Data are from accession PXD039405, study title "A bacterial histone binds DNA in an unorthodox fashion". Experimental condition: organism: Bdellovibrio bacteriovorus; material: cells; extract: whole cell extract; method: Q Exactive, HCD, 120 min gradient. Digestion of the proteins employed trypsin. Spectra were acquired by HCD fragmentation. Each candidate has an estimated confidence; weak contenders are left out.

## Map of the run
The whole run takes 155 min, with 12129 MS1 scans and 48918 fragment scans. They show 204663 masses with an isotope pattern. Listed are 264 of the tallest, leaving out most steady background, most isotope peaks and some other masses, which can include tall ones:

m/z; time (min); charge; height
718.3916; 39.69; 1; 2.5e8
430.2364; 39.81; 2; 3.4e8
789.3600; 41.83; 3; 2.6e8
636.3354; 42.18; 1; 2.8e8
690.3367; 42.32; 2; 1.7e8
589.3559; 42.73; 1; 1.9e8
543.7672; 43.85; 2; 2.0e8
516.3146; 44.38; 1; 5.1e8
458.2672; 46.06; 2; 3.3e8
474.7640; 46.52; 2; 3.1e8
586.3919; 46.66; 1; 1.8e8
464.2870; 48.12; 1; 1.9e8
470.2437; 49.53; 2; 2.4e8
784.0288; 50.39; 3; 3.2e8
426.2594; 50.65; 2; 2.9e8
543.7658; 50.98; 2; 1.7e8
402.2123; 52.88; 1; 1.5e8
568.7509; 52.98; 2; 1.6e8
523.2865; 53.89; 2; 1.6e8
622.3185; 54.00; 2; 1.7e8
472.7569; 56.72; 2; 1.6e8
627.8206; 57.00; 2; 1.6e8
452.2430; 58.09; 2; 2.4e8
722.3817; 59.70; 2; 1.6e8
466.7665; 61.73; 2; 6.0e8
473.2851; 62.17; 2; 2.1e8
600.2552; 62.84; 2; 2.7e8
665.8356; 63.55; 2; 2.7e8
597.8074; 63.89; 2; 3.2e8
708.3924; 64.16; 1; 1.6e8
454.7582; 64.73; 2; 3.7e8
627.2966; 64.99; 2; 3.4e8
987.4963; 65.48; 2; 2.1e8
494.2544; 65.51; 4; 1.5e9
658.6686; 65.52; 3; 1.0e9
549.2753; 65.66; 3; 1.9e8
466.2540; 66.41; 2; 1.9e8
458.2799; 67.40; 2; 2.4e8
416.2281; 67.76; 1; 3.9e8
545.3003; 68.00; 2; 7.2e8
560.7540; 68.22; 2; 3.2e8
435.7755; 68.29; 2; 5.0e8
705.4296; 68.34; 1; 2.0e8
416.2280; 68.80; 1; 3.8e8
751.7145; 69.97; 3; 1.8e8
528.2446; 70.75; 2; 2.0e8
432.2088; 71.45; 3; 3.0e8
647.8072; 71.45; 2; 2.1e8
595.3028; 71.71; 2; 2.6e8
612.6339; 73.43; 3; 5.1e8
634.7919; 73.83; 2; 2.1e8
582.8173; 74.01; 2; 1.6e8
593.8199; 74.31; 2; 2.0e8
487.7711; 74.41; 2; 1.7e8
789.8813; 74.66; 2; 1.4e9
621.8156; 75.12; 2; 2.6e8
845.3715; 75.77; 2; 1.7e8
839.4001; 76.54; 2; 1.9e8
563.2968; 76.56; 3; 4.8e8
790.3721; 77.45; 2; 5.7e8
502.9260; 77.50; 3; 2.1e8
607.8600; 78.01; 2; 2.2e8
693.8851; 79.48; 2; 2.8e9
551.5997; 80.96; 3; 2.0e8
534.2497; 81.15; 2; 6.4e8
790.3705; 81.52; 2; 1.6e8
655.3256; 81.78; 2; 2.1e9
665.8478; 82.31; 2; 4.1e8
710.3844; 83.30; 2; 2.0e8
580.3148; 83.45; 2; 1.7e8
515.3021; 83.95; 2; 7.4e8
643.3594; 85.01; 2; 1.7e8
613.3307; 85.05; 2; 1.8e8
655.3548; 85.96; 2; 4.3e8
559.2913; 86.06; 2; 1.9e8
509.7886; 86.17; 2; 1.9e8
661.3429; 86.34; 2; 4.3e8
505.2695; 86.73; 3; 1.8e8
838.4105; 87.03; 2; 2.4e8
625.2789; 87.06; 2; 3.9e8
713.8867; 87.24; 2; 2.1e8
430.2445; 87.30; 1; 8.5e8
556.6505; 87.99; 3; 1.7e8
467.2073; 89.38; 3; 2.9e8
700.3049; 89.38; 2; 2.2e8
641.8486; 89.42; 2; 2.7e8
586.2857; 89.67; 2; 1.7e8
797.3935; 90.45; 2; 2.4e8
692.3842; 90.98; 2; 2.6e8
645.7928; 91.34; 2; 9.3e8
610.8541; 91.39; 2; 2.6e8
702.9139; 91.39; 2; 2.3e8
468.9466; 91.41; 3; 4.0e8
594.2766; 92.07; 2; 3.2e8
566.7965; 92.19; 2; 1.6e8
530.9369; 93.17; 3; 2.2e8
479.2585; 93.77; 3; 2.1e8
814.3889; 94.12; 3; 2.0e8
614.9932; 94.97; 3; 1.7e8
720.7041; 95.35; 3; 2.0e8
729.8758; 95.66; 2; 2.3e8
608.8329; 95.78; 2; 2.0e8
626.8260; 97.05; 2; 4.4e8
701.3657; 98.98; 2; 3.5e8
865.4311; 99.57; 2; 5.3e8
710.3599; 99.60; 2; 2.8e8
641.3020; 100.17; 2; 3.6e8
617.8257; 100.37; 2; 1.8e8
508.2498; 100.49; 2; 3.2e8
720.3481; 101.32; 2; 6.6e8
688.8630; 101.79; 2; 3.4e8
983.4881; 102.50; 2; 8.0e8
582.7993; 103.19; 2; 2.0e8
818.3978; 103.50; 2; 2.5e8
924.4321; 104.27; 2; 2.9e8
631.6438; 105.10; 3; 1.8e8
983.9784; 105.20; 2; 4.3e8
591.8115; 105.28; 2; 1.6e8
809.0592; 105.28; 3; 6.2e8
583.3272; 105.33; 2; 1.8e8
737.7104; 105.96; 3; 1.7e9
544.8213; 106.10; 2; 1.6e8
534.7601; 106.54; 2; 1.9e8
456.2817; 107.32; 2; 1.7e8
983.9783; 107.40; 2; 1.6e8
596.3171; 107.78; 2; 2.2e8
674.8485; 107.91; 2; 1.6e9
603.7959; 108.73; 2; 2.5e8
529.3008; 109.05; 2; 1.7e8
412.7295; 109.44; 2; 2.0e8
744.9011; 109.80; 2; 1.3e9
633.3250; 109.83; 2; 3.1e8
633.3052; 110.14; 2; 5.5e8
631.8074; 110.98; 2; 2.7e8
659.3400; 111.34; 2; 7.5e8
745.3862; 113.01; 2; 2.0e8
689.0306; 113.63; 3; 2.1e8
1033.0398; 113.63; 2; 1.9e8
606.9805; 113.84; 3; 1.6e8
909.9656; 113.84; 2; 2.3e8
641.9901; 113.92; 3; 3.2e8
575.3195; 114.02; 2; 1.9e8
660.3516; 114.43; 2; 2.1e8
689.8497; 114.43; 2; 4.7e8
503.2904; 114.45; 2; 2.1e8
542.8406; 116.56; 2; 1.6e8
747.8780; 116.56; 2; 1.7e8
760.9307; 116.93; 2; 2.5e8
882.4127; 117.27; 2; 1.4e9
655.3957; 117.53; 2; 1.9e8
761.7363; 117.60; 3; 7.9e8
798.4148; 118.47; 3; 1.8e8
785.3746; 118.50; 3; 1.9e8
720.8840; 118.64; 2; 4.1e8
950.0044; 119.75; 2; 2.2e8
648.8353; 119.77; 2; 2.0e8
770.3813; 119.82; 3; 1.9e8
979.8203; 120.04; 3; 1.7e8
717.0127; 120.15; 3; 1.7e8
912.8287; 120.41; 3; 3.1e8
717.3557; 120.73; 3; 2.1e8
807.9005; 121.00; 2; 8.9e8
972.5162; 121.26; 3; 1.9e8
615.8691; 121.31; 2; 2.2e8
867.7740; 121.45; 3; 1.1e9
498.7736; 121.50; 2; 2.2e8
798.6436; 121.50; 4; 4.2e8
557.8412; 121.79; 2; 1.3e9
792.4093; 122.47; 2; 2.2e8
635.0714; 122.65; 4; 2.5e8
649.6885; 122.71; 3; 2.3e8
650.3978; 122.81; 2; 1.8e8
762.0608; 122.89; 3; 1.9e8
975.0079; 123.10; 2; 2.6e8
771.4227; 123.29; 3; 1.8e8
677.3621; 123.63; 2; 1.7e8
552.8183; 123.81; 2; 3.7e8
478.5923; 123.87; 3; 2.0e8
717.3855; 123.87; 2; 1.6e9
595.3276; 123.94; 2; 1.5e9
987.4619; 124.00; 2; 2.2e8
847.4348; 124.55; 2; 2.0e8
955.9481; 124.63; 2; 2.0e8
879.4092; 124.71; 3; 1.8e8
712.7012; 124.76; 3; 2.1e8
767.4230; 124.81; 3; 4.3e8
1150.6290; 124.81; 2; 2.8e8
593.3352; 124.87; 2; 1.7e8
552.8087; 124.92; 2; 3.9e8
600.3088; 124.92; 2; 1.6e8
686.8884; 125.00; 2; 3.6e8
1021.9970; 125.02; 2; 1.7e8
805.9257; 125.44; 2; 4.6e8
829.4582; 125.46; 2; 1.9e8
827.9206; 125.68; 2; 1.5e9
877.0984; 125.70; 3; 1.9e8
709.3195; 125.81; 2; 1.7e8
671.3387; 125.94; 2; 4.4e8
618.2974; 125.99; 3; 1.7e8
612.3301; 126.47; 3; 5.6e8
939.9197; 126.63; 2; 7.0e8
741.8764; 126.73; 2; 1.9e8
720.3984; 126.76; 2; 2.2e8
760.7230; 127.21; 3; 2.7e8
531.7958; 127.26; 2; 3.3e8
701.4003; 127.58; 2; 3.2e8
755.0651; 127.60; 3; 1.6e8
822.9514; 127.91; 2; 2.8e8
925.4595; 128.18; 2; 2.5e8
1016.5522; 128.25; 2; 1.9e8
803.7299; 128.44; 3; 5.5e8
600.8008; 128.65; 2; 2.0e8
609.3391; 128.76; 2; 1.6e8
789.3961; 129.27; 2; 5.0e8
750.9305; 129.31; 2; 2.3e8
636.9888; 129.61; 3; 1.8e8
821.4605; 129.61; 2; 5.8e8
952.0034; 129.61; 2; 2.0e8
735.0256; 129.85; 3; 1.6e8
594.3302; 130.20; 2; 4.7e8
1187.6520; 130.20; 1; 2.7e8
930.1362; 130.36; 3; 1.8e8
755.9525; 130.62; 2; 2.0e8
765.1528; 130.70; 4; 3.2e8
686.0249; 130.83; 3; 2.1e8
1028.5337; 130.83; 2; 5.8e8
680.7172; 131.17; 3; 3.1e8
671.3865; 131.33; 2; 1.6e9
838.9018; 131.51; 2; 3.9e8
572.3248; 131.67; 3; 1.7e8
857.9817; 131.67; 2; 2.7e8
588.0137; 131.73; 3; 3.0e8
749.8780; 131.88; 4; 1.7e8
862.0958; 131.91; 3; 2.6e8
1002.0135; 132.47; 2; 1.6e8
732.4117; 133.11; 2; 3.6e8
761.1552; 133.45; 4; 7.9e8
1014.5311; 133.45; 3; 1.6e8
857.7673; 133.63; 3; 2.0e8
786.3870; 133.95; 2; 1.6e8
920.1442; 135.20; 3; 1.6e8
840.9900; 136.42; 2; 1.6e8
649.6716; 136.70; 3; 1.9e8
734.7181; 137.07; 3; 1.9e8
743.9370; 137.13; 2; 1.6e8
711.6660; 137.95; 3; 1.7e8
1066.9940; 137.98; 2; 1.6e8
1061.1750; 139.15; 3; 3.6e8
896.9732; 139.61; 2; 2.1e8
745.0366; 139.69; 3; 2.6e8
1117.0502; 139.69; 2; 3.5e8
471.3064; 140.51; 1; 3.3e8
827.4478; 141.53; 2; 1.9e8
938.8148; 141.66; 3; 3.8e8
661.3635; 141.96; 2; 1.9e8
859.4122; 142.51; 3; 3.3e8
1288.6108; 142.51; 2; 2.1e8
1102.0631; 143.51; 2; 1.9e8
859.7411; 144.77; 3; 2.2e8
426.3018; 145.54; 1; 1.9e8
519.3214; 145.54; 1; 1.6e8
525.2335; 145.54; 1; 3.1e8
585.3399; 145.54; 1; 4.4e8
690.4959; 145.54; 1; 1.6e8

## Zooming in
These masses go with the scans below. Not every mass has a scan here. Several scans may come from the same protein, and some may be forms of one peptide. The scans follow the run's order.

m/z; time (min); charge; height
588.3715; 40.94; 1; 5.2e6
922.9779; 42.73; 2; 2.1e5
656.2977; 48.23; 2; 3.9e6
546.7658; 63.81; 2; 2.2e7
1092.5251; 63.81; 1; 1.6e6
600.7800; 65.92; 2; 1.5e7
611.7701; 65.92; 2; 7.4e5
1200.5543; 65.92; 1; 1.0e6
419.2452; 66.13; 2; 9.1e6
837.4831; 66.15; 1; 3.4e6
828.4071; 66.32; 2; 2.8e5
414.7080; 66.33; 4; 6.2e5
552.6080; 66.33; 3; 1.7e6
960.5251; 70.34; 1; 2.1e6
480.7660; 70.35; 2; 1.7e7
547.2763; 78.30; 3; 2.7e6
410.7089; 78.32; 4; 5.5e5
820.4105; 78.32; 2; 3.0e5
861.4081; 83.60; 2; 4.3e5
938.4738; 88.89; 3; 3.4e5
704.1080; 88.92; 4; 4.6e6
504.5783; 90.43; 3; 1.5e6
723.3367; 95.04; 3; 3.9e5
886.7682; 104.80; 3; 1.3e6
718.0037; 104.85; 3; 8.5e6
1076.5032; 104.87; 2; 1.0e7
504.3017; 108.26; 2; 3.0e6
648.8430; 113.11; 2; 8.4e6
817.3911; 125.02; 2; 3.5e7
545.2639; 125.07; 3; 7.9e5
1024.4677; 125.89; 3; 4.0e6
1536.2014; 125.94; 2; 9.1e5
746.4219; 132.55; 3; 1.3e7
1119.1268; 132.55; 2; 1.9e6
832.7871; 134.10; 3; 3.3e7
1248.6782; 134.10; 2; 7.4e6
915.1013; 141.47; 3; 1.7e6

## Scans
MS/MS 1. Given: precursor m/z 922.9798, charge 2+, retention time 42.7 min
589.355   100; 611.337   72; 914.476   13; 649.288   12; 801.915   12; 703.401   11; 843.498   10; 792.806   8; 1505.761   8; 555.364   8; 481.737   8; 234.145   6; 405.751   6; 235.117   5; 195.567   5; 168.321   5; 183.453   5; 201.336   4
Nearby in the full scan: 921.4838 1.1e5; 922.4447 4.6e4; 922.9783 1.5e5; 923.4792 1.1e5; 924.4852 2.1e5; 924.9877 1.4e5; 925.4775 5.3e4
Matches: no confident match

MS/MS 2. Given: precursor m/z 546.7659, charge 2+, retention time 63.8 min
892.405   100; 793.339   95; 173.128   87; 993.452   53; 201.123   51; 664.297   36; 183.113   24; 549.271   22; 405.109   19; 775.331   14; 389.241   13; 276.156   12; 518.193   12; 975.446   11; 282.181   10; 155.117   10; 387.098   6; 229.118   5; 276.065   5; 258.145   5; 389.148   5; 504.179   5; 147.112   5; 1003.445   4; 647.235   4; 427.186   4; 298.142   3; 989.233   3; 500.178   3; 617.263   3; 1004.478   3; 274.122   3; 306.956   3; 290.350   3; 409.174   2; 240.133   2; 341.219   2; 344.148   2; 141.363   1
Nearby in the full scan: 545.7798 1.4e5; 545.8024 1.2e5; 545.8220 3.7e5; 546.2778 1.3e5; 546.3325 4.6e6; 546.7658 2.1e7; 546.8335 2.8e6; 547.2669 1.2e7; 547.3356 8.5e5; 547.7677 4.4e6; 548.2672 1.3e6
Matches:
1) VTVEDC[Carbamidomethyl]LEK - 0.99
Source protein: DNA-directed RNA polymerase subunit omega (rpoZ, Q6MMQ7)
Peak identities: {"147.112": "y1", "173.128": "a2", "183.113": "b2-H2O", "201.123": "b2", "229.118": "int. VE", "258.145": "y2-H2O", "274.122": "int. C[Carbamidomethyl]L", "276.065": "int. DC[Carbamidomethyl]", "276.156": "y2", "282.181": "b3-H2O", "344.148": "int. VED", "387.098": "int. EDC[Carbamidomethyl]-H2O", "389.148": "int. DC[Carbamidomethyl]L", "389.241": "y3", "405.109": "int. EDC[Carbamidomethyl]", "518.193": "int. EDC[Carbamidomethyl]L", "549.271": "y4", "664.297": "y5", "775.331": "y6-H2O", "793.339": "y6", "892.405": "y7", "975.446": "y8-H2O", "993.452": "y8"}

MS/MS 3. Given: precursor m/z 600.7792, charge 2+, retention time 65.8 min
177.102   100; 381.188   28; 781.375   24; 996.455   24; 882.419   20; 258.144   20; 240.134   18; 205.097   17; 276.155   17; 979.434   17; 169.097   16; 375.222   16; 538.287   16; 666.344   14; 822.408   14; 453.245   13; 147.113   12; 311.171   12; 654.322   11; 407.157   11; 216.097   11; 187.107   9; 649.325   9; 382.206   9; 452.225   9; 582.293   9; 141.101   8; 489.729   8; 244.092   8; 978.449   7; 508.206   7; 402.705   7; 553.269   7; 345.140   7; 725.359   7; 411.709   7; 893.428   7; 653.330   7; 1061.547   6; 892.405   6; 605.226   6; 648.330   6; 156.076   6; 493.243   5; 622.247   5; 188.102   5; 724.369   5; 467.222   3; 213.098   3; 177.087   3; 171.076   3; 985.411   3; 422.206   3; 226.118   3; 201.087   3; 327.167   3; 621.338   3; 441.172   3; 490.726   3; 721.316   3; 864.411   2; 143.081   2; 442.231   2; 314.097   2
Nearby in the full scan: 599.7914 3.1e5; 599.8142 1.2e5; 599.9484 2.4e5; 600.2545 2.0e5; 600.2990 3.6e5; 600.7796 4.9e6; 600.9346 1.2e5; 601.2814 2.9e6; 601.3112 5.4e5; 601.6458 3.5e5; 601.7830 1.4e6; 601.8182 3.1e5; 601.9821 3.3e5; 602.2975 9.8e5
Matches:
1) GFNTDQYVEK - 0.99
Source protein: 3-oxoacyl-[acyl-carrier-protein] synthase 2 (fabF, Q6MLJ9)
Peak identities: {"147.113": "y1", "177.102": "a2", "188.102": "int. NT-CO", "205.097": "b2", "216.097": "int. NT", "244.092": "int. DQ", "258.144": "y2-H2O", "276.155": "y2", "345.140": "int. TDQ", "375.222": "y3", "407.157": "int. DQY", "489.729": "y8-H2O(2+)", "508.206": "int. TDQY", "538.287": "y4", "648.330": "y5-H2O", "666.344": "y5", "781.375": "y6", "864.411": "y7-H2O", "882.419": "y7", "978.449": "y8-H2O", "979.434": "y8-NH3", "996.455": "y8"}

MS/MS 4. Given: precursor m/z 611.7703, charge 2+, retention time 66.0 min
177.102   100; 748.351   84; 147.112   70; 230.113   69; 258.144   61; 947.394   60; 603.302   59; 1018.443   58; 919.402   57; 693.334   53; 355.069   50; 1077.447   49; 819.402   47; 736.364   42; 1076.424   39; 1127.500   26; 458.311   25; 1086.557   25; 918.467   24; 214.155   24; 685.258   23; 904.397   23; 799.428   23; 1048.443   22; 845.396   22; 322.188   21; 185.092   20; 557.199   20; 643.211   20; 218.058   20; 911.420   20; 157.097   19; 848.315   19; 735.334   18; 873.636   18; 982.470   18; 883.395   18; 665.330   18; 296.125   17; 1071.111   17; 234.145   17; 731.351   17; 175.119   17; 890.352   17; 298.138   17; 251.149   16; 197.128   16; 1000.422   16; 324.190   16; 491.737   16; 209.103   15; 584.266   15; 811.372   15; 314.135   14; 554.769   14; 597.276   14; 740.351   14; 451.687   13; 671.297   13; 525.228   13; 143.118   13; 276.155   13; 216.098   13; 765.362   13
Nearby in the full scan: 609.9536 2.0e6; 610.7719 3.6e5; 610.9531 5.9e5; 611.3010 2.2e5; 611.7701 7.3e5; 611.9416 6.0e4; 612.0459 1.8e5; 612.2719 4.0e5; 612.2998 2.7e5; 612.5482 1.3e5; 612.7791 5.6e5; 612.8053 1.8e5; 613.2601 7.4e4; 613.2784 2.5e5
Against scan 3, the neutral mass is about 21.98 Da heavier. Recurring here: that scan's y1 and y2. Shifted by that mass: that scan's y7 to 904.397, y8 to 1018.443.
Matches:
1) GFNTDQYVEK, carrying a sodium ion in place of a proton (+21.982 Da) at an undetermined site - 0.90
Source protein: 3-oxoacyl-[acyl-carrier-protein] synthase 2 (fabF, Q6MLJ9)
Peak identities: {"147.112": "y1", "177.102": "a2", "258.144": "y2-H2O", "276.155": "y2", "557.199": "b5", "685.258": "b6", "848.315": "b7", "904.397": "y7", "947.394": "b8", "1000.422": "y8-H2O", "1018.443": "y8", "1076.424": "b9"}

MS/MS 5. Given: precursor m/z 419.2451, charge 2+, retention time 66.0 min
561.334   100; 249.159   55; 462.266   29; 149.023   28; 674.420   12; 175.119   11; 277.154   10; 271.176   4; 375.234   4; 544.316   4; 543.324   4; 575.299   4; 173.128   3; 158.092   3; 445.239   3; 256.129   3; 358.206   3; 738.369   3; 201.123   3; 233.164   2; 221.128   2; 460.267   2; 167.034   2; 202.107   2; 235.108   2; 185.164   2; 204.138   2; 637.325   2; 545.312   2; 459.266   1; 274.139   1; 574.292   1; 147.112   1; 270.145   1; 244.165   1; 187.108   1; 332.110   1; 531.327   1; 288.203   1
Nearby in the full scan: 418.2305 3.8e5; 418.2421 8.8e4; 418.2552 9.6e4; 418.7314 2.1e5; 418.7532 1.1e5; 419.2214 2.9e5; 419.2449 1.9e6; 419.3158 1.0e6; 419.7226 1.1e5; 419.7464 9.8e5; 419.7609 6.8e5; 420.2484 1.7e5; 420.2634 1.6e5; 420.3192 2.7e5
Matches:
1) YIVSSLR - 0.98
Source protein: DNA-directed RNA polymerase subunit omega (rpoZ, Q6MMQ7)
Peak identities: {"158.092": "y1-NH3", "173.128": "int. SL-CO", "175.119": "y1", "187.108": "int. VS", "201.123": "int. SL", "249.159": "a2", "256.129": "int. VSS-H2O", "271.176": "y2-NH3", "274.139": "int. VSS", "277.154": "b2", "288.203": "y2", "375.234": "y3", "445.239": "b4-H2O", "462.266": "y4", "543.324": "y5-H2O", "561.334": "y5", "674.420": "y6"}

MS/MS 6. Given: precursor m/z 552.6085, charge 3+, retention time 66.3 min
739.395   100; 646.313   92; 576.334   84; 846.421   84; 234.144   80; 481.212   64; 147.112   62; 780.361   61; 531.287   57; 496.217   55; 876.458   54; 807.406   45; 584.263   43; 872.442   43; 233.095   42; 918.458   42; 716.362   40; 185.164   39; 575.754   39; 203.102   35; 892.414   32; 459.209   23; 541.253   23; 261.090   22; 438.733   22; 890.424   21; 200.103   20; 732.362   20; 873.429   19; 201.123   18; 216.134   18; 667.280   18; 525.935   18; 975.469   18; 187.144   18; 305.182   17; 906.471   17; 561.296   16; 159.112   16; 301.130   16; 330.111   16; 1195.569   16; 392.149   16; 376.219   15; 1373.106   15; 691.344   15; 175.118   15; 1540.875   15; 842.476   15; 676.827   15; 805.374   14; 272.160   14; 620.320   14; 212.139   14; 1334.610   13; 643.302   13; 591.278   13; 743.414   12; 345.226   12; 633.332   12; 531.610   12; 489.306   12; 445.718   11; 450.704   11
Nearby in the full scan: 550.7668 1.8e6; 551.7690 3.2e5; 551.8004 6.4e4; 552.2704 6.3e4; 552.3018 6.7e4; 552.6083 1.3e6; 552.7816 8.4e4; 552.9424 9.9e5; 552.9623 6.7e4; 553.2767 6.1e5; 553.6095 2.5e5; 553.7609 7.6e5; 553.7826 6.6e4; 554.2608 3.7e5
Matches:
1) KM[Oxidation]DEFIHYSIAASK - 0.99
Source protein: 3-oxoacyl-[acyl-carrier-protein] synthase 2 (fabF, Q6MLJ9)
Peak identities: {"147.112": "y1", "212.139": "b2-CH4SO", "216.134": "y2-H2O", "234.144": "y2", "272.160": "int. SIA", "305.182": "y3", "376.219": "y4", "438.733": "y8(2+)", "450.704": "b7-NH3(2+)", "459.209": "b7(2+)", "489.306": "y5", "575.754": "b9-NH3(2+)", "576.334": "y6", "584.263": "b9(2+)", "633.332": "y11(2+)", "667.280": "b5", "716.362": "b6-CH4SO", "739.395": "y7", "780.361": "b6", "876.458": "y8", "1334.610": "b11-NH3"}

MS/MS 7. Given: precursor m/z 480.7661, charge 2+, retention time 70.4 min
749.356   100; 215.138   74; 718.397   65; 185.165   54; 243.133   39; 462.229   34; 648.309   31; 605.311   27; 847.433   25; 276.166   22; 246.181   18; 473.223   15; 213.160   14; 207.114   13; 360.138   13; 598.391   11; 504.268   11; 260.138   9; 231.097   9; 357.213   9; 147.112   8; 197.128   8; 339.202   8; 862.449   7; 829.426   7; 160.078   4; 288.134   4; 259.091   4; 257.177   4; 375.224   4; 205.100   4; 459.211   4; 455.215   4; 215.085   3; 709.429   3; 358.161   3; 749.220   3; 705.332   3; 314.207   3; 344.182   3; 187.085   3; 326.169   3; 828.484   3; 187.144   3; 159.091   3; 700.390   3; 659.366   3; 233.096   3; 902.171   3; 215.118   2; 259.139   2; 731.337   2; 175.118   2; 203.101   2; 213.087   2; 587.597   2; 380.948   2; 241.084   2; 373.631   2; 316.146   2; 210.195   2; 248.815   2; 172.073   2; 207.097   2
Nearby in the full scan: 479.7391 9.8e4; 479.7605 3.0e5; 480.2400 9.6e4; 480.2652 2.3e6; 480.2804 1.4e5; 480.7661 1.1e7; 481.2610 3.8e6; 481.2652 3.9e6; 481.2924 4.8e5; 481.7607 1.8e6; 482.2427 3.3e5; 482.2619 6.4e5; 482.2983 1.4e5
Matches:
1) LELTEEVK - 0.99
Source protein: 3-oxoacyl-[acyl-carrier-protein] synthase 2 (fabF, Q6MLJ9)
Peak identities: {"147.112": "y1", "215.138": "a2", "243.133": "b2", "246.181": "y2", "326.169": "int. ELT-H2O", "344.182": "int. ELT", "357.213": "y3-H2O", "358.161": "int. EEV", "360.138": "int. TEE", "375.224": "y3", "459.211": "int. TEEV", "473.223": "int. ELTE", "504.268": "y4", "605.311": "y5", "700.390": "y6-H2O", "718.397": "y6", "829.426": "y7-H2O", "847.433": "y7"}

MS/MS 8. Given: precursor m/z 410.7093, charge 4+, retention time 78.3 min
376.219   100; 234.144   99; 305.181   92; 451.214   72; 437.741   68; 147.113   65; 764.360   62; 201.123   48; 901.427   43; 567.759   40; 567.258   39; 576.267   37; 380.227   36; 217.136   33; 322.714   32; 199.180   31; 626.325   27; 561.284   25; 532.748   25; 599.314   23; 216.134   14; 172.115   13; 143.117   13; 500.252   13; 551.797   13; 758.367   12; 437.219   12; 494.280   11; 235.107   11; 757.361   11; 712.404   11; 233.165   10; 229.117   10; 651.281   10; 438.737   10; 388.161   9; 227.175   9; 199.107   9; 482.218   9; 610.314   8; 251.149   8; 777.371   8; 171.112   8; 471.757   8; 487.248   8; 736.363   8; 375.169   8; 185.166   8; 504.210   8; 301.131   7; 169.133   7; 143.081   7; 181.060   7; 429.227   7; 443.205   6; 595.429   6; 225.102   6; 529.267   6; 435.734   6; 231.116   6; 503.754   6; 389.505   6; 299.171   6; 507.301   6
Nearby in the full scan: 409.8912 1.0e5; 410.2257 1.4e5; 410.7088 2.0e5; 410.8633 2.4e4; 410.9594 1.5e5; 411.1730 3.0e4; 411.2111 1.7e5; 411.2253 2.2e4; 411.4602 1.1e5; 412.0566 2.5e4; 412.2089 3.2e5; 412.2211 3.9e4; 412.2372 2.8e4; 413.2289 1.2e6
Compared with scan 6, this peptide measures about 16.00 Da lighter. The peaks in common include scan 6's y1, y2, y3, y4 and y8(2+). Moved by the same mass, divided by the ion's charge: scan 6's b5 to 651.281, b6 to 764.360, b7(2+) to 451.214, b9(2+) to 576.267.
Matches:
1) KMDEFIHYSIAASK - 0.99
Source protein: 3-oxoacyl-[acyl-carrier-protein] synthase 2 (fabF, Q6MLJ9)
Peak identities: {"143.081": "int. AA", "147.113": "y1", "201.123": "int. SI", "216.134": "y2-H2O", "234.144": "y2", "251.149": "int. IH", "301.131": "int. HY", "305.181": "y3", "375.169": "b3", "376.219": "y4", "388.161": "int. HYS", "438.737": "y8(2+)", "451.214": "b7(2+)", "504.210": "b4", "532.748": "b8(2+)", "561.284": "int. FIHY", "567.258": "b9-H2O(2+)", "567.759": "b9-H2O(2+) isotope", "576.267": "b9(2+)", "651.281": "b5", "764.360": "b6", "901.427": "b7"}

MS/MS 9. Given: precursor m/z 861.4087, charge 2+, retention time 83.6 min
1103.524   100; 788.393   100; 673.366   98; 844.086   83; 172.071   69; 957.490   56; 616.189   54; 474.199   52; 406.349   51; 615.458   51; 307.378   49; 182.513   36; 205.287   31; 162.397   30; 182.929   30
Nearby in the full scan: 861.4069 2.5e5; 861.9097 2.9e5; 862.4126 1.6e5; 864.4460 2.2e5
Matches:
1) GNVGYQDSLDANEAIR - 0.90
Source protein: DNA-directed RNA polymerase subunit omega (rpoZ, Q6MMQ7)
Peak identities: {"172.071": "b2", "474.199": "b5-NH3", "673.366": "y6", "788.393": "y7", "1103.524": "y10"}

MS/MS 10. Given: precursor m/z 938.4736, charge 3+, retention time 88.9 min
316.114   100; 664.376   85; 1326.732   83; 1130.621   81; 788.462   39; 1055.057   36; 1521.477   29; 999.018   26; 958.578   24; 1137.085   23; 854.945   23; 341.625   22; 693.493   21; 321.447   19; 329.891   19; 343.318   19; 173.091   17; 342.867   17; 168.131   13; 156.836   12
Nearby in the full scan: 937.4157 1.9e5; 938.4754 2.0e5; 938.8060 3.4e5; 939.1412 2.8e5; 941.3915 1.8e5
Matches:
1) AEDINYINAHGTSTPVGDGLETAAIKR - 0.60
Source protein: 3-oxoacyl-[acyl-carrier-protein] synthase 2 (fabF, Q6MLJ9), if the peptide is right
Peak identities: {"173.091": "a2", "316.114": "b3", "788.462": "y7", "958.578": "y9", "1130.621": "y11", "1326.732": "y13"}

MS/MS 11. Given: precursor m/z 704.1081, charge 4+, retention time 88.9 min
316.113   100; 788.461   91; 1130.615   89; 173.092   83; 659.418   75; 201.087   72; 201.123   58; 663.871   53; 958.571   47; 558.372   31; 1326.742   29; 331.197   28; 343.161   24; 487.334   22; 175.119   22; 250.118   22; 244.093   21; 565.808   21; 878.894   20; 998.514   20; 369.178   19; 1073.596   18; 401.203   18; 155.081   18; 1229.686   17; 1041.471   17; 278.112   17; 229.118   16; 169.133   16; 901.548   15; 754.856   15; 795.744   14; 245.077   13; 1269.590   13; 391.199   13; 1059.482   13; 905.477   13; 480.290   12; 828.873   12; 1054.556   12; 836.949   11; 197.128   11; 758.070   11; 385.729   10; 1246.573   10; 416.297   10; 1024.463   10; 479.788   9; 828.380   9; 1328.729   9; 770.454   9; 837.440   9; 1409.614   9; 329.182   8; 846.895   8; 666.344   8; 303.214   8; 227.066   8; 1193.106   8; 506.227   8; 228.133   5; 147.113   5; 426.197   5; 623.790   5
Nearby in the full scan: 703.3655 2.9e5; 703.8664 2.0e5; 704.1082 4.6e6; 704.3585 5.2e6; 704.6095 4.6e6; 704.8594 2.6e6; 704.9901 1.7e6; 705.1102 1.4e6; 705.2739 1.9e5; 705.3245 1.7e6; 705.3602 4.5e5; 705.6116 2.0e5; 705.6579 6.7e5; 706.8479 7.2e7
Matches:
1) AEDINYINAHGTSTPVGDGLETAAIKR - 0.99
Source protein: 3-oxoacyl-[acyl-carrier-protein] synthase 2 (fabF, Q6MLJ9)
Peak identities: {"169.133": "int. PV-CO", "173.092": "a2", "175.119": "y1", "197.128": "int. PV", "201.087": "b2", "201.123": "int. DI-CO", "227.066": "int. ED-H2O", "228.133": "int. IN", "229.118": "int. DI", "245.077": "int. ED", "250.118": "int. NY-CO", "278.112": "int. NY", "303.214": "y2", "316.113": "b3", "343.161": "int. DIN", "369.178": "int. PVGD", "385.729": "y7-H2O(2+)", "391.199": "int. INY", "401.203": "int. GLET", "416.297": "y3", "426.197": "int. PVGDG", "479.788": "y9(2+)", "487.334": "y4", "506.227": "int. DINY", "558.372": "y5", "565.808": "y11(2+)", "659.418": "y6", "663.871": "y13(2+)", "770.454": "y7-H2O", "788.461": "y7", "795.744": "y23(3+)", "836.949": "y17(2+)", "901.548": "y8", "905.477": "y18(2+)", "958.571": "y9", "1054.556": "y21(2+)", "1073.596": "y10", "1130.615": "y11", "1193.106": "y23(2+)", "1229.686": "y12", "1326.742": "y13"}

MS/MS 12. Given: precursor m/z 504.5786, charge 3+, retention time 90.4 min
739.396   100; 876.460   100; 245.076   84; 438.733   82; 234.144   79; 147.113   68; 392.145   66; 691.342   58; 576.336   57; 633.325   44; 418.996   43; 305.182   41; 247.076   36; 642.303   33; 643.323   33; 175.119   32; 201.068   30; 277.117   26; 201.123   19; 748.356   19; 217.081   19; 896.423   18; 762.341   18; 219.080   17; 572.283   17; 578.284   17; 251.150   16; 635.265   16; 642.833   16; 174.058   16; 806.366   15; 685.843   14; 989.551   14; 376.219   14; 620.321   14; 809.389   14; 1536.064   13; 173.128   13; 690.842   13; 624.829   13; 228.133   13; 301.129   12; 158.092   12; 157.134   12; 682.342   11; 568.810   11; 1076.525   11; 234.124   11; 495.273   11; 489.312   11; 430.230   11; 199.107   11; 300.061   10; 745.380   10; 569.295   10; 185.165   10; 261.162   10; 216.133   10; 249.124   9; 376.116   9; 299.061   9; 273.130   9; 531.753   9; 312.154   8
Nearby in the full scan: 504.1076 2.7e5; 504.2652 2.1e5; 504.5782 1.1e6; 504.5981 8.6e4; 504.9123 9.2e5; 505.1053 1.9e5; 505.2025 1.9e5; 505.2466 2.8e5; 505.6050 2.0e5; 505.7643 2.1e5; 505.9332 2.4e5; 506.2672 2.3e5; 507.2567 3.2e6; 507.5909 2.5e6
Relative to scan 8, the neutral mass is about 128.09 Da lighter. Recurring here: that scan's y1, y2, y3, y4 and y8(2+). Moved by the same mass: scan 8's b3 to 247.076 (b2 here), b4 to 376.116 (b3 here).
Matches:
1) MDEFIHYSIAASK - 0.99
Source protein: 3-oxoacyl-[acyl-carrier-protein] synthase 2 (fabF, Q6MLJ9)
Peak identities: {"147.113": "y1", "173.128": "int. SI-CO", "201.123": "int. SI", "216.133": "y2-H2O", "217.081": "int. DE-CO", "219.080": "a2", "234.144": "y2", "245.076": "int. DE", "247.076": "b2", "249.124": "int. EF-CO", "251.150": "int. IH", "261.162": "int. FI", "277.117": "int. EF", "301.129": "int. HY", "305.182": "y3", "376.116": "b3", "376.219": "y4", "392.145": "int. DEF", "438.733": "y8(2+)", "489.312": "y5", "495.273": "y9(2+)", "568.810": "y10(2+)", "576.336": "y6", "633.325": "y11(2+)", "682.342": "y12-NH3(2+)", "690.842": "y12(2+)", "739.396": "y7", "876.460": "y8", "989.551": "y9"}

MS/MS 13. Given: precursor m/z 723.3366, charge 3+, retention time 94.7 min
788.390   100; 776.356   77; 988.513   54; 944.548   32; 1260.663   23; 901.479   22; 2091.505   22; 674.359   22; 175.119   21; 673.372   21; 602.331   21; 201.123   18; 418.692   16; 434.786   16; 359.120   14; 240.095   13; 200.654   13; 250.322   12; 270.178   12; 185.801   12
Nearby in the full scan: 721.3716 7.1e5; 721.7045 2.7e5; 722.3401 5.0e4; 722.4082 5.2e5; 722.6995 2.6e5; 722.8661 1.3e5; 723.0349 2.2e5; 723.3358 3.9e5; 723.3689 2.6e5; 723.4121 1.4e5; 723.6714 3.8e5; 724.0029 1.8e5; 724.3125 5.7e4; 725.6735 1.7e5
Matches:
1) EVAM[Oxidation]GNVGYQDSLDANEAIR - 0.90
Source protein: DNA-directed RNA polymerase subunit omega (rpoZ, Q6MMQ7)
Peak identities: {"175.119": "y1", "201.123": "a2", "602.331": "y5", "673.372": "y6", "788.390": "y7", "901.479": "y8", "988.513": "y9"}

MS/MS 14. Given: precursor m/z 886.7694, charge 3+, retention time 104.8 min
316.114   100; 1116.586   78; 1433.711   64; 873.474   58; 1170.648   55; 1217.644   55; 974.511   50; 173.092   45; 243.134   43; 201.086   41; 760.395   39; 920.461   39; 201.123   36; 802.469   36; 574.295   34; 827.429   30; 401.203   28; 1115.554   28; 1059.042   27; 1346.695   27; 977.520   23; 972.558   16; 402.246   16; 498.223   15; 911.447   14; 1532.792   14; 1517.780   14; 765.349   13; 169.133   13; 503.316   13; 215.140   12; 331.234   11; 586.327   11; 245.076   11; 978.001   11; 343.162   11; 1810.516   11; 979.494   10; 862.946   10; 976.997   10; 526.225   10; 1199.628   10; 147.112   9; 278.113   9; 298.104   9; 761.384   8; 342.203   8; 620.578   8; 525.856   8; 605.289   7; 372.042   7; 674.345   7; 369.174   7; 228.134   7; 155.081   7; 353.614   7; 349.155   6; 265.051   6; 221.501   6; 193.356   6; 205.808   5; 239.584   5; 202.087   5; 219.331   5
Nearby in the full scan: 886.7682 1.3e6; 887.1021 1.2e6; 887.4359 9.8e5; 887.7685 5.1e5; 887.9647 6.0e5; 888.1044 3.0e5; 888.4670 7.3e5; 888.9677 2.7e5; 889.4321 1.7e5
Against scan 11, the neutral mass is about 155.12 Da lighter. Recurring here: that scan's b2 and b3. Moved by the same mass, divided by the ion's charge: that scan's y21(2+) to 976.997 (y20(2+) here), y23(2+) to 1115.554 (y22(2+) here).
Matches:
1) AEDINYIN[Deamidated]AHGTSTPVGDGLETAAIK - 0.95
Source protein: 3-oxoacyl-[acyl-carrier-protein] synthase 2 (fabF, Q6MLJ9)
Peak identities: {"147.112": "y1", "173.092": "a2", "201.086": "b2", "298.104": "b3-H2O", "316.114": "b3", "331.234": "y3", "343.162": "int. DIN", "369.174": "int. PVGD", "401.203": "int. GLET", "503.316": "y5", "802.469": "y8", "827.429": "y17(2+)", "862.946": "y18(2+)", "911.447": "y19-H2O(2+)", "920.461": "y19(2+)", "974.511": "y10", "976.997": "y20(2+)", "1115.554": "y22(2+)", "1170.648": "y12"}

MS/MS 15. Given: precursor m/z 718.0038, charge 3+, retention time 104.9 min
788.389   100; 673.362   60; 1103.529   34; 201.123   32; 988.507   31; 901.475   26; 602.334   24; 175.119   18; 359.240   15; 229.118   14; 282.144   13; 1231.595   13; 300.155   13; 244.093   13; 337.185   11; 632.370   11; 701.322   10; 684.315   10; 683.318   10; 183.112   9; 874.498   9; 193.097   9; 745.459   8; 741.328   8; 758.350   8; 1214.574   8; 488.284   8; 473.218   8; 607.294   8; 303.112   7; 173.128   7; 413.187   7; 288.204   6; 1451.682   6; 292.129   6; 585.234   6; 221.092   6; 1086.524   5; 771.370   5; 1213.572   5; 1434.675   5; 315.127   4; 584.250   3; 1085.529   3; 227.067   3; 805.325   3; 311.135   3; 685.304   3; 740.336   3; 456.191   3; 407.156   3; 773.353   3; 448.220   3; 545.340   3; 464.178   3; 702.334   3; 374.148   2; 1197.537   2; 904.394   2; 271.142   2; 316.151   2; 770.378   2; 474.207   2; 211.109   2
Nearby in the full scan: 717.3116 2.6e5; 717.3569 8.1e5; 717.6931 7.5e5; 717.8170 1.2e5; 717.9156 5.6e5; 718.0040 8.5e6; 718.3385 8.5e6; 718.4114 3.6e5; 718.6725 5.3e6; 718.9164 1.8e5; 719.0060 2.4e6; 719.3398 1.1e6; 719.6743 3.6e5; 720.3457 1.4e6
Against scan 13, the neutral mass is about 16.00 Da lighter. The peaks in common include scan 13's y1, y6, y7, y8 and y9.
Matches:
1) EVAMGNVGYQDSLDANEAIR - 0.99
Source protein: DNA-directed RNA polymerase subunit omega (rpoZ, Q6MMQ7)
Peak identities: {"175.119": "y1", "193.097": "int. GY-CO", "201.123": "a2", "211.109": "b2-H2O", "221.092": "int. GY", "229.118": "b2", "244.093": "int. QD", "271.142": "int. GNV", "282.144": "b3-H2O", "288.204": "y2", "292.129": "int. YQ", "300.155": "b3", "303.112": "int. MGN", "315.127": "int. ANE", "316.151": "int. DSL", "337.185": "y6(2+)", "359.240": "y3", "374.148": "int. AMGN", "407.156": "int. YQD", "413.187": "b4-H2O", "448.220": "int. VGYQ", "464.178": "int. GYQD", "488.284": "y4", "584.250": "b6-H2O", "585.234": "b6-NH3", "607.294": "y11-H2O(2+)", "673.362": "y6", "683.318": "b7-H2O", "701.322": "b7", "740.336": "b8-H2O", "741.328": "b8-NH3", "758.350": "b8", "770.378": "y7-H2O", "771.370": "y7-NH3", "788.389": "y7", "901.475": "y8", "904.394": "b9-NH3", "988.507": "y9", "1085.529": "y10-H2O", "1103.529": "y10", "1213.572": "y11-H2O", "1214.574": "y11-NH3", "1231.595": "y11", "1451.682": "y13"}

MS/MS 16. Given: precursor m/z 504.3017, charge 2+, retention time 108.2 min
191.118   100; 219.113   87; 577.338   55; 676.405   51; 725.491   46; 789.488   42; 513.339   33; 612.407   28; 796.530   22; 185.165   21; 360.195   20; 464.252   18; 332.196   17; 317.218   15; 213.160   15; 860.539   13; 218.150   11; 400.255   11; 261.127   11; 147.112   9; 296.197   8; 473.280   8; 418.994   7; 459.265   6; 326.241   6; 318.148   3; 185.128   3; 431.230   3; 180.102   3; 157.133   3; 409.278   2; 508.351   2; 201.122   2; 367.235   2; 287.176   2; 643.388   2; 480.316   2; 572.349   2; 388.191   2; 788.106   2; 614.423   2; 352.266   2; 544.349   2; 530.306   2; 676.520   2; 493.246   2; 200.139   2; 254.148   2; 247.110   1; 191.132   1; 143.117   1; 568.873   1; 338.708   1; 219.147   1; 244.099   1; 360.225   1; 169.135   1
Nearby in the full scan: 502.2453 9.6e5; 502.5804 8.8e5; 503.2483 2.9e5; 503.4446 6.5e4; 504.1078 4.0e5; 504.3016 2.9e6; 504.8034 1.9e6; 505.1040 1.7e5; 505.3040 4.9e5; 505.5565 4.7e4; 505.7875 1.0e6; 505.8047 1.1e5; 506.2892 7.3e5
Matches:
1) FALVLM[Oxidation]VAK - 0.99
Source protein: DNA-directed RNA polymerase subunit omega (rpoZ, Q6MMQ7)
Peak identities: {"147.112": "y1", "157.133": "int. AL-CO", "185.128": "int. AL", "185.165": "int. LV-CO", "191.118": "a2", "200.139": "y2-H2O", "201.122": "y2-NH3", "213.160": "int. LV", "218.150": "y2", "219.113": "b2", "247.110": "int. M[Oxidation]V", "261.127": "int. LM[Oxidation]", "317.218": "y3", "318.148": "int. M[Oxidation]VA", "326.241": "int. LVL", "332.196": "b3", "338.708": "y6(2+)", "360.195": "int. VLM[Oxidation]", "400.255": "y4-CH4SO", "431.230": "int. LM[Oxidation]VA", "459.265": "int. VLM[Oxidation]V", "464.252": "y4", "473.280": "int. LVLM[Oxidation]", "513.339": "y5-CH4SO", "544.349": "b5", "577.338": "y5", "612.407": "y6-CH4SO", "676.405": "y6", "725.491": "y7-CH4SO", "789.488": "y7", "796.530": "y8-CH4SO"}

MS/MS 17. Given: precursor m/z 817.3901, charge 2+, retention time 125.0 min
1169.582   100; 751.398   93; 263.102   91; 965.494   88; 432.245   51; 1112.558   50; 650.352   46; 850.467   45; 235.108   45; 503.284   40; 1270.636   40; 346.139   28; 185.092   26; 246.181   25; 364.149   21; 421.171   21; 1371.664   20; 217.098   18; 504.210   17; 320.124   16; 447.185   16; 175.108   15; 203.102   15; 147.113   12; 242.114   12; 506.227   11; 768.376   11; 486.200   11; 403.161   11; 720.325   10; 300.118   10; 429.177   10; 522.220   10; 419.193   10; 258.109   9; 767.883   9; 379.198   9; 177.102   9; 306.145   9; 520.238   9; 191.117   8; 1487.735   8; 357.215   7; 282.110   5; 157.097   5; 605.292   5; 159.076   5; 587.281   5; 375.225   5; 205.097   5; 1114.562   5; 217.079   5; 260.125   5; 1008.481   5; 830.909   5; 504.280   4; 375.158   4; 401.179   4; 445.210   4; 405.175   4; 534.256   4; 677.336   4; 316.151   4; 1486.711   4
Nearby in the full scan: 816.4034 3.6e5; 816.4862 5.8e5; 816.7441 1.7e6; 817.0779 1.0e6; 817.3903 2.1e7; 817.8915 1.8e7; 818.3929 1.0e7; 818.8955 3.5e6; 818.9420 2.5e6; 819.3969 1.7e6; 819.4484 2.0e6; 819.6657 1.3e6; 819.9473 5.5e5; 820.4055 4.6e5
Matches:
1) FDTTGFDVTFAGEVK - 0.99
Source protein: 3-oxoacyl-[acyl-carrier-protein] synthase 2 (fabF, Q6MLJ9)
Peak identities: {"147.113": "y1", "159.076": "int. TG", "175.108": "int. TT-CO", "177.102": "int. GF-CO", "185.092": "int. TT-H2O", "203.102": "int. TT", "205.097": "int. GF", "235.108": "a2", "242.114": "int. TTG-H2O", "246.181": "y2", "258.109": "int. AGE", "260.125": "int. TTG", "263.102": "b2", "306.145": "int. TGF", "316.151": "int. DVT", "320.124": "int. GFD", "346.139": "b3-H2O", "357.215": "y3-H2O", "364.149": "b3", "375.225": "y3", "405.175": "int. FAGE", "419.193": "int. GFDV", "421.171": "int. TGFD", "432.245": "y4", "447.185": "b4-H2O", "503.284": "y5", "504.210": "b5-H2O", "522.220": "b5", "650.352": "y6", "677.336": "y13-H2O(2+)", "751.398": "y7", "850.467": "y8", "965.494": "y9", "1112.558": "y10", "1169.582": "y11", "1270.636": "y12", "1486.711": "y14"}

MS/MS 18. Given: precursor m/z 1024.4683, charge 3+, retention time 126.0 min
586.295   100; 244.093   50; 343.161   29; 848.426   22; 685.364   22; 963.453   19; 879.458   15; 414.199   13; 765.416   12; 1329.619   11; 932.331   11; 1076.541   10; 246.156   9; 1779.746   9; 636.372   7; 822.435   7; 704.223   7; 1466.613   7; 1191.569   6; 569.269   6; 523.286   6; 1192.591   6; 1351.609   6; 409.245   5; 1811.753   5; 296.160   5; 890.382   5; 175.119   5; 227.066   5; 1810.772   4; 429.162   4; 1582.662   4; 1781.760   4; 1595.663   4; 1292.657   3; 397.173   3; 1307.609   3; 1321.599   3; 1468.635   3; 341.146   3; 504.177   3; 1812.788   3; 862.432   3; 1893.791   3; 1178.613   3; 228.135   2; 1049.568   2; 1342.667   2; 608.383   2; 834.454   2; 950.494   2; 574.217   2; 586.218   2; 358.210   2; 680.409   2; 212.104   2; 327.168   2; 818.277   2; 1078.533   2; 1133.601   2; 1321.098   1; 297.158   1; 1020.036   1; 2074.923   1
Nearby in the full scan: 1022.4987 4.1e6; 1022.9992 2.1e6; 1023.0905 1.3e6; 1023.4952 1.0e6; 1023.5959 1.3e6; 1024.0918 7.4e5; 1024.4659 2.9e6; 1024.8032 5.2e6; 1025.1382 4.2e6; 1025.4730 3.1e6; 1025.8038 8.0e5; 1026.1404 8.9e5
Matches:
1) DQVAPPTINLENPSEDC[Carbamidomethyl]DLDYVPNEAR - 0.99
Source protein: 3-oxoacyl-[acyl-carrier-protein] synthase 2 (fabF, Q6MLJ9)
Peak identities: {"175.119": "y1", "212.104": "int. NP", "227.066": "b2-NH3", "228.135": "int. QV", "244.093": "b2", "246.156": "y2", "296.160": "int. PPT", "341.146": "int. ENP", "343.161": "b3", "397.173": "b4-NH3", "409.245": "int. PPTI", "414.199": "b4", "429.162": "int. PSED", "504.177": "int. DC[Carbamidomethyl]DL", "523.286": "int. PPTIN", "569.269": "y5-NH3", "586.295": "y5", "636.372": "int. PPTINL", "685.364": "y6", "704.223": "int. PSEDC[Carbamidomethyl]D", "822.435": "b8", "848.426": "y7", "890.382": "y15(2+)", "963.453": "y8", "1049.568": "b10", "1076.541": "y9", "1178.613": "b11", "1191.569": "y10", "1292.657": "b12", "1321.098": "y23-NH3(2+)", "1321.599": "y23-NH3(2+) isotope", "1329.619": "y23(2+)", "1351.609": "y11", "1466.613": "y12", "1595.663": "y13", "1779.746": "y15", "1893.791": "y16"}

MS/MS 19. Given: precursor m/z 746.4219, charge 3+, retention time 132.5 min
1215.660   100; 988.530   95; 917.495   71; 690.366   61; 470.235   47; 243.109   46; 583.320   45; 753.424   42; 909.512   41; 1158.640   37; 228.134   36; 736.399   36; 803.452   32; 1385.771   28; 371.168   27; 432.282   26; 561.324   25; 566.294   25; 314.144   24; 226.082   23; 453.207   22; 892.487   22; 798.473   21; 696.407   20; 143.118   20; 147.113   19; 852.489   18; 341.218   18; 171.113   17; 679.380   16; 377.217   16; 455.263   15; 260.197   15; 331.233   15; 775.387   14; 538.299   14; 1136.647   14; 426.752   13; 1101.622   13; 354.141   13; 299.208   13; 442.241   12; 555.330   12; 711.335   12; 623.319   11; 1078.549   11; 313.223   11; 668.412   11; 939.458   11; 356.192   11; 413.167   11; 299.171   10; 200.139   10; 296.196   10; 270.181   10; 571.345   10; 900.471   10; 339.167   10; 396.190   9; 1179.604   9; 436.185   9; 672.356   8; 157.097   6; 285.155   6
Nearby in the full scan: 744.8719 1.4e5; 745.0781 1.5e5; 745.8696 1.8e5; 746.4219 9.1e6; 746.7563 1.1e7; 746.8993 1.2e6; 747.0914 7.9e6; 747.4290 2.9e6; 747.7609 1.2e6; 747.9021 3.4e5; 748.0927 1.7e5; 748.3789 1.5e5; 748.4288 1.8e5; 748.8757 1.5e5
Matches:
1) NQAGVIIGVGIGGLANIEETAIK - 0.99
Source protein: 3-oxoacyl-[acyl-carrier-protein] synthase 2 (fabF, Q6MLJ9)
Peak identities: {"143.118": "int. IG-CO", "147.113": "y1", "157.097": "int. GV", "171.113": "int. IG", "200.139": "int. NI-CO", "226.082": "b2-NH3", "228.134": "int. NI", "243.109": "b2", "260.197": "y2", "270.181": "int. GVI", "285.155": "int. GIGG", "299.171": "int. LAN", "313.223": "y3-H2O", "314.144": "b3", "331.233": "y3", "341.218": "int. AGVI", "354.141": "b4-NH3", "356.192": "int. QAGV", "371.168": "b4", "432.282": "y4", "442.241": "a5", "453.207": "b5-NH3", "470.235": "b5", "561.324": "y5", "566.294": "b6-NH3", "583.320": "b6", "668.412": "a7", "672.356": "y6-H2O", "679.380": "b7-NH3", "690.366": "y6", "696.407": "b7", "736.399": "b8-NH3", "753.424": "b8", "803.452": "y7", "852.489": "b9", "892.487": "b10-NH3", "900.471": "y8-NH3", "909.512": "b10", "917.495": "y8", "988.530": "y9", "1101.622": "y10", "1136.647": "b13", "1158.640": "y11", "1215.660": "y12", "1385.771": "y14"}

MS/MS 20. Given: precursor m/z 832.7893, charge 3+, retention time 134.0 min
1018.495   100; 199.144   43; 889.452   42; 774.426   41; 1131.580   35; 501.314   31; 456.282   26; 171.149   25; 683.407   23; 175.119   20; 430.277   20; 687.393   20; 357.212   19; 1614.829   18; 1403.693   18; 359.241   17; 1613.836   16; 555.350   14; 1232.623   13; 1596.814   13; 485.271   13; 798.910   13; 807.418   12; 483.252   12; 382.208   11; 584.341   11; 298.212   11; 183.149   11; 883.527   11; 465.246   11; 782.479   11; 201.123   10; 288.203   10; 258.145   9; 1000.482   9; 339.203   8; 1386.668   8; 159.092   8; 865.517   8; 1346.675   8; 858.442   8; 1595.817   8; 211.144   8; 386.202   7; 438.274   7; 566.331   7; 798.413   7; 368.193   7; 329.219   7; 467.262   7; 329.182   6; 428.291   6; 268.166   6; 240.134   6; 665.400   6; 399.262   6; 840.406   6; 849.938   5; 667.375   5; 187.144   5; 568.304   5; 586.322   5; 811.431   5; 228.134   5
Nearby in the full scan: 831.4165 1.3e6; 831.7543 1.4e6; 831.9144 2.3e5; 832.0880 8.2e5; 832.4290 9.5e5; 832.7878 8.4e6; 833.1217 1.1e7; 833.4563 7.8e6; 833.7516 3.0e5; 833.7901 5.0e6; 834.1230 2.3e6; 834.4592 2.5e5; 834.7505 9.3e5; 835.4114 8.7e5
Matches:
1) VVVTGVGAVTPLGNTIEDSWAAAIR - 0.99
Source protein: 3-oxoacyl-[acyl-carrier-protein] synthase 2 (fabF, Q6MLJ9)
Peak identities: {"159.092": "W immonium", "171.149": "a2", "175.119": "y1", "183.149": "int. PL-CO", "199.144": "b2", "201.123": "int. VT", "211.144": "int. PL", "228.134": "int. VGA", "240.134": "int. VTG-H2O", "258.145": "int. VTG", "268.166": "int. PLG", "288.203": "y2", "298.212": "b3", "329.182": "int. NTI", "357.212": "int. VVTG", "359.241": "y3", "382.208": "int. PLGN", "386.202": "int. LGNT", "399.262": "b4", "430.277": "y4", "438.274": "b5-H2O", "456.282": "b5", "501.314": "y5", "555.350": "b6", "665.400": "b8-H2O", "683.407": "b8", "687.393": "y6", "774.426": "y7", "782.479": "b9", "798.413": "y15-H2O(2+)", "798.910": "y15-NH3(2+)", "807.418": "y15(2+)", "865.517": "b10-H2O", "883.527": "b10", "889.452": "y8", "1000.482": "y9-H2O", "1018.495": "y9", "1131.580": "y10", "1232.623": "y11", "1346.675": "y12", "1386.668": "y13-NH3", "1403.693": "y13", "1595.817": "y15-H2O", "1596.814": "y15-NH3", "1613.836": "y15", "1614.829": "y15 isotope"}

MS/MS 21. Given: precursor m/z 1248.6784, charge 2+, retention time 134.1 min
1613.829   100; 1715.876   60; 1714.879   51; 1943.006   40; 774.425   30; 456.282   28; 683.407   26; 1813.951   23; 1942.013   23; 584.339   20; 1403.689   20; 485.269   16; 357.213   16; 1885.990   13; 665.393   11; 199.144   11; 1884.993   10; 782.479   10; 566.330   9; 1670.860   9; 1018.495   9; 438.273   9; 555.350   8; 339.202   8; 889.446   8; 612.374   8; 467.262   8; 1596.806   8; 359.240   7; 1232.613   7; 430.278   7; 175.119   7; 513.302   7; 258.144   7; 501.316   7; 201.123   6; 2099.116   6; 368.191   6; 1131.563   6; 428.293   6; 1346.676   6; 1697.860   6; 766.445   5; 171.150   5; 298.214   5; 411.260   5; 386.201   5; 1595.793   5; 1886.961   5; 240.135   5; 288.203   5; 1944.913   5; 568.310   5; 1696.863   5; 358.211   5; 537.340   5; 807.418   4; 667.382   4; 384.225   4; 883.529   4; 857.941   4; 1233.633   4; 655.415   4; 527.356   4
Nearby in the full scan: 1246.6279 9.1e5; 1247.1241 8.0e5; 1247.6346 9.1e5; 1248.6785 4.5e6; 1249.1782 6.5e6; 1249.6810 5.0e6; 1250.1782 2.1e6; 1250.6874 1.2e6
Same neutral mass as scan 20, in a different charge state and at about the same time. The peaks in common include that scan's y5, y7, y8, y9, y12, y13, y15 and y15(2+).
Matches:
1) VVVTGVGAVTPLGNTIEDSWAAAIR - 0.99
Source protein: 3-oxoacyl-[acyl-carrier-protein] synthase 2 (fabF, Q6MLJ9)
Peak identities: {"171.150": "a2", "175.119": "y1", "199.144": "b2", "201.123": "int. VT", "240.135": "int. VTG-H2O", "258.144": "int. VTG", "288.203": "y2", "298.214": "b3", "357.213": "int. VVTG", "359.240": "y3", "386.201": "int. LGNT", "411.260": "int. VTPL", "430.278": "y4", "438.273": "b5-H2O", "456.282": "b5", "501.316": "y5", "527.356": "a6", "537.340": "b6-H2O", "555.350": "b6", "612.374": "b7", "655.415": "a8", "665.393": "b8-H2O", "683.407": "b8", "774.425": "y7", "782.479": "b9", "807.418": "y15(2+)", "857.941": "y16(2+)", "883.529": "b10", "889.446": "y8", "1018.495": "y9", "1346.676": "y12", "1403.689": "y13", "1596.806": "y15-NH3", "1613.829": "y15", "1696.863": "y16-H2O", "1697.860": "y16-NH3", "1714.879": "y16", "1715.876": "y16 isotope", "1813.951": "y17", "1884.993": "y18", "1885.990": "y18 isotope", "1942.013": "y19", "1943.006": "y19 isotope"}

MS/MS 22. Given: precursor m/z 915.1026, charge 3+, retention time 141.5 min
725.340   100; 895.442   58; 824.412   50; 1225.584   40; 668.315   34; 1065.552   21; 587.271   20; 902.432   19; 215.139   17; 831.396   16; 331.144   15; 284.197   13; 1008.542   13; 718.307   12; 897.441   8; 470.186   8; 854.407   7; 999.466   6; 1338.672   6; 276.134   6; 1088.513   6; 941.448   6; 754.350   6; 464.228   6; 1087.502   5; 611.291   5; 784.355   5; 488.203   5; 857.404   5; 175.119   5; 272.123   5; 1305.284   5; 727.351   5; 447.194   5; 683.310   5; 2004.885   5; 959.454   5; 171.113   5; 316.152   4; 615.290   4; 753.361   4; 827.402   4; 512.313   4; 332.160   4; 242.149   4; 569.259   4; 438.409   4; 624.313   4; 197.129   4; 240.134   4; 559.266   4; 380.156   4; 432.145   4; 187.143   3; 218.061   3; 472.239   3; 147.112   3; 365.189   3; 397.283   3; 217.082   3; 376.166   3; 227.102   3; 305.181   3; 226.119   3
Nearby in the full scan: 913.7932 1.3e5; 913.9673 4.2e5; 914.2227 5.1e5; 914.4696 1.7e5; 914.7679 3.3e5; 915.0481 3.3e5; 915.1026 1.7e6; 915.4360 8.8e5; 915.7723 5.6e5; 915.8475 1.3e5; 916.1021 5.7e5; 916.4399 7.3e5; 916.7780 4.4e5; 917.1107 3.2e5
Matches:
1) DGVTDVMLAGGAESTIC[Carbamidomethyl]GLAVGGFASMR at M+1 - 0.99
Source protein: 3-oxoacyl-[acyl-carrier-protein] synthase 2 (fabF, Q6MLJ9)
Peak identities: {"171.113": "int. GL", "175.119": "y1", "187.143": "int. TI-CO", "197.129": "int. TI-H2O", "215.139": "int. TI", "217.082": "int. TD", "218.061": "int. C[Carbamidomethyl]G", "242.149": "int. LAG", "272.123": "b3", "276.134": "int. GFA", "284.197": "int. LAV", "316.152": "int. VTD", "331.144": "int. IC[Carbamidomethyl]G", "376.166": "y3-NH3", "447.194": "y4-NH3", "464.228": "y4", "470.186": "b5-H2O", "488.203": "b5", "569.259": "b6-H2O", "587.271": "b6", "611.291": "y5", "668.315": "y6", "718.307": "b7", "725.340": "y7", "824.412": "y8", "831.396": "b8", "895.442": "y9", "902.432": "b9", "941.448": "b10-H2O", "959.454": "b10", "1008.542": "y10", "1065.552": "y11", "1087.502": "b12", "1088.513": "b12 isotope", "1225.584": "y12", "1338.672": "y13"}

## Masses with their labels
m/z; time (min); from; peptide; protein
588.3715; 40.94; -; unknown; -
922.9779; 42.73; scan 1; unknown; -
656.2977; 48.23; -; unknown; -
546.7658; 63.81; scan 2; VTVEDC[Carbamidomethyl]LEK; rpoZ
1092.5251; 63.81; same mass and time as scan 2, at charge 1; VTVEDC[Carbamidomethyl]LEK; rpoZ
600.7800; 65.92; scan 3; GFNTDQYVEK; fabF
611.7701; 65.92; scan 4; GFNTDQYVEK, carrying a sodium ion in place of a proton (+21.982 Da) at an undetermined site; fabF
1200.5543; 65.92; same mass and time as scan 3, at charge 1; GFNTDQYVEK; fabF
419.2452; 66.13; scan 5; YIVSSLR; rpoZ
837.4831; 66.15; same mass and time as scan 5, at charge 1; YIVSSLR; rpoZ
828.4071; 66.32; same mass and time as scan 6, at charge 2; KM[Oxidation]DEFIHYSIAASK; fabF
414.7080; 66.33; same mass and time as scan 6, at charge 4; KM[Oxidation]DEFIHYSIAASK; fabF
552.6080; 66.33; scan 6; KM[Oxidation]DEFIHYSIAASK; fabF
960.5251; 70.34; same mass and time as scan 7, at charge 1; LELTEEVK; fabF
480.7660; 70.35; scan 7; LELTEEVK; fabF
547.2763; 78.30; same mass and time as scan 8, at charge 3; KMDEFIHYSIAASK; fabF
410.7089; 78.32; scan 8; KMDEFIHYSIAASK; fabF
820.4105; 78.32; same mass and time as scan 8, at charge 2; KMDEFIHYSIAASK; fabF
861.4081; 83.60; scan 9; GNVGYQDSLDANEAIR; rpoZ
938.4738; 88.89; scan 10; AEDINYINAHGTSTPVGDGLETAAIKR (uncertain); fabF, if the peptide is right
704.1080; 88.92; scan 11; AEDINYINAHGTSTPVGDGLETAAIKR; fabF
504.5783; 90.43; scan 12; MDEFIHYSIAASK; fabF
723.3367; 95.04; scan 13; EVAM[Oxidation]GNVGYQDSLDANEAIR; rpoZ
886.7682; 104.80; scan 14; AEDINYIN[Deamidated]AHGTSTPVGDGLETAAIK; fabF
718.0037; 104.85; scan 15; EVAMGNVGYQDSLDANEAIR; rpoZ
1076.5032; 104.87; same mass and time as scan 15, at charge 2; EVAMGNVGYQDSLDANEAIR; rpoZ
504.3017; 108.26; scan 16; FALVLM[Oxidation]VAK; rpoZ
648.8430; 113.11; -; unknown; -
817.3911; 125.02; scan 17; FDTTGFDVTFAGEVK; fabF
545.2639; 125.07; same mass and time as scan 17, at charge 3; FDTTGFDVTFAGEVK; fabF
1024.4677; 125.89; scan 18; DQVAPPTINLENPSEDC[Carbamidomethyl]DLDYVPNEAR; fabF
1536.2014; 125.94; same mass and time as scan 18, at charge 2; DQVAPPTINLENPSEDC[Carbamidomethyl]DLDYVPNEAR; fabF
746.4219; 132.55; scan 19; NQAGVIIGVGIGGLANIEETAIK; fabF
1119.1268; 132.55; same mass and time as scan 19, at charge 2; NQAGVIIGVGIGGLANIEETAIK; fabF
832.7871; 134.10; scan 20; VVVTGVGAVTPLGNTIEDSWAAAIR; fabF
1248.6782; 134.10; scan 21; VVVTGVGAVTPLGNTIEDSWAAAIR; fabF
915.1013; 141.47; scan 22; DGVTDVMLAGGAESTIC[Carbamidomethyl]GLAVGGFASMR at M+1; fabF

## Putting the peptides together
- Scans 2, 5, 9, 13, 15 and 16: 5 peptides of DNA-directed RNA polymerase subunit omega (rpoZ, Q6MMQ7). These scans cover residues 4-12, 17-25 and 45-71 of its 79 residues.
- Scans 3, 4, 6, 7, 8, 11, 12, 14, 17, 18, 19, 20, 21 and 22: 11 peptides of 3-oxoacyl-[acyl-carrier-protein] synthase 2 (fabF, Q6MLJ9). These scans cover residues 15-39, 50-74, 79-92, 100-130, 189-216, 304-330 and 369-395 of its 423 residues. Scan 10 may belong here too.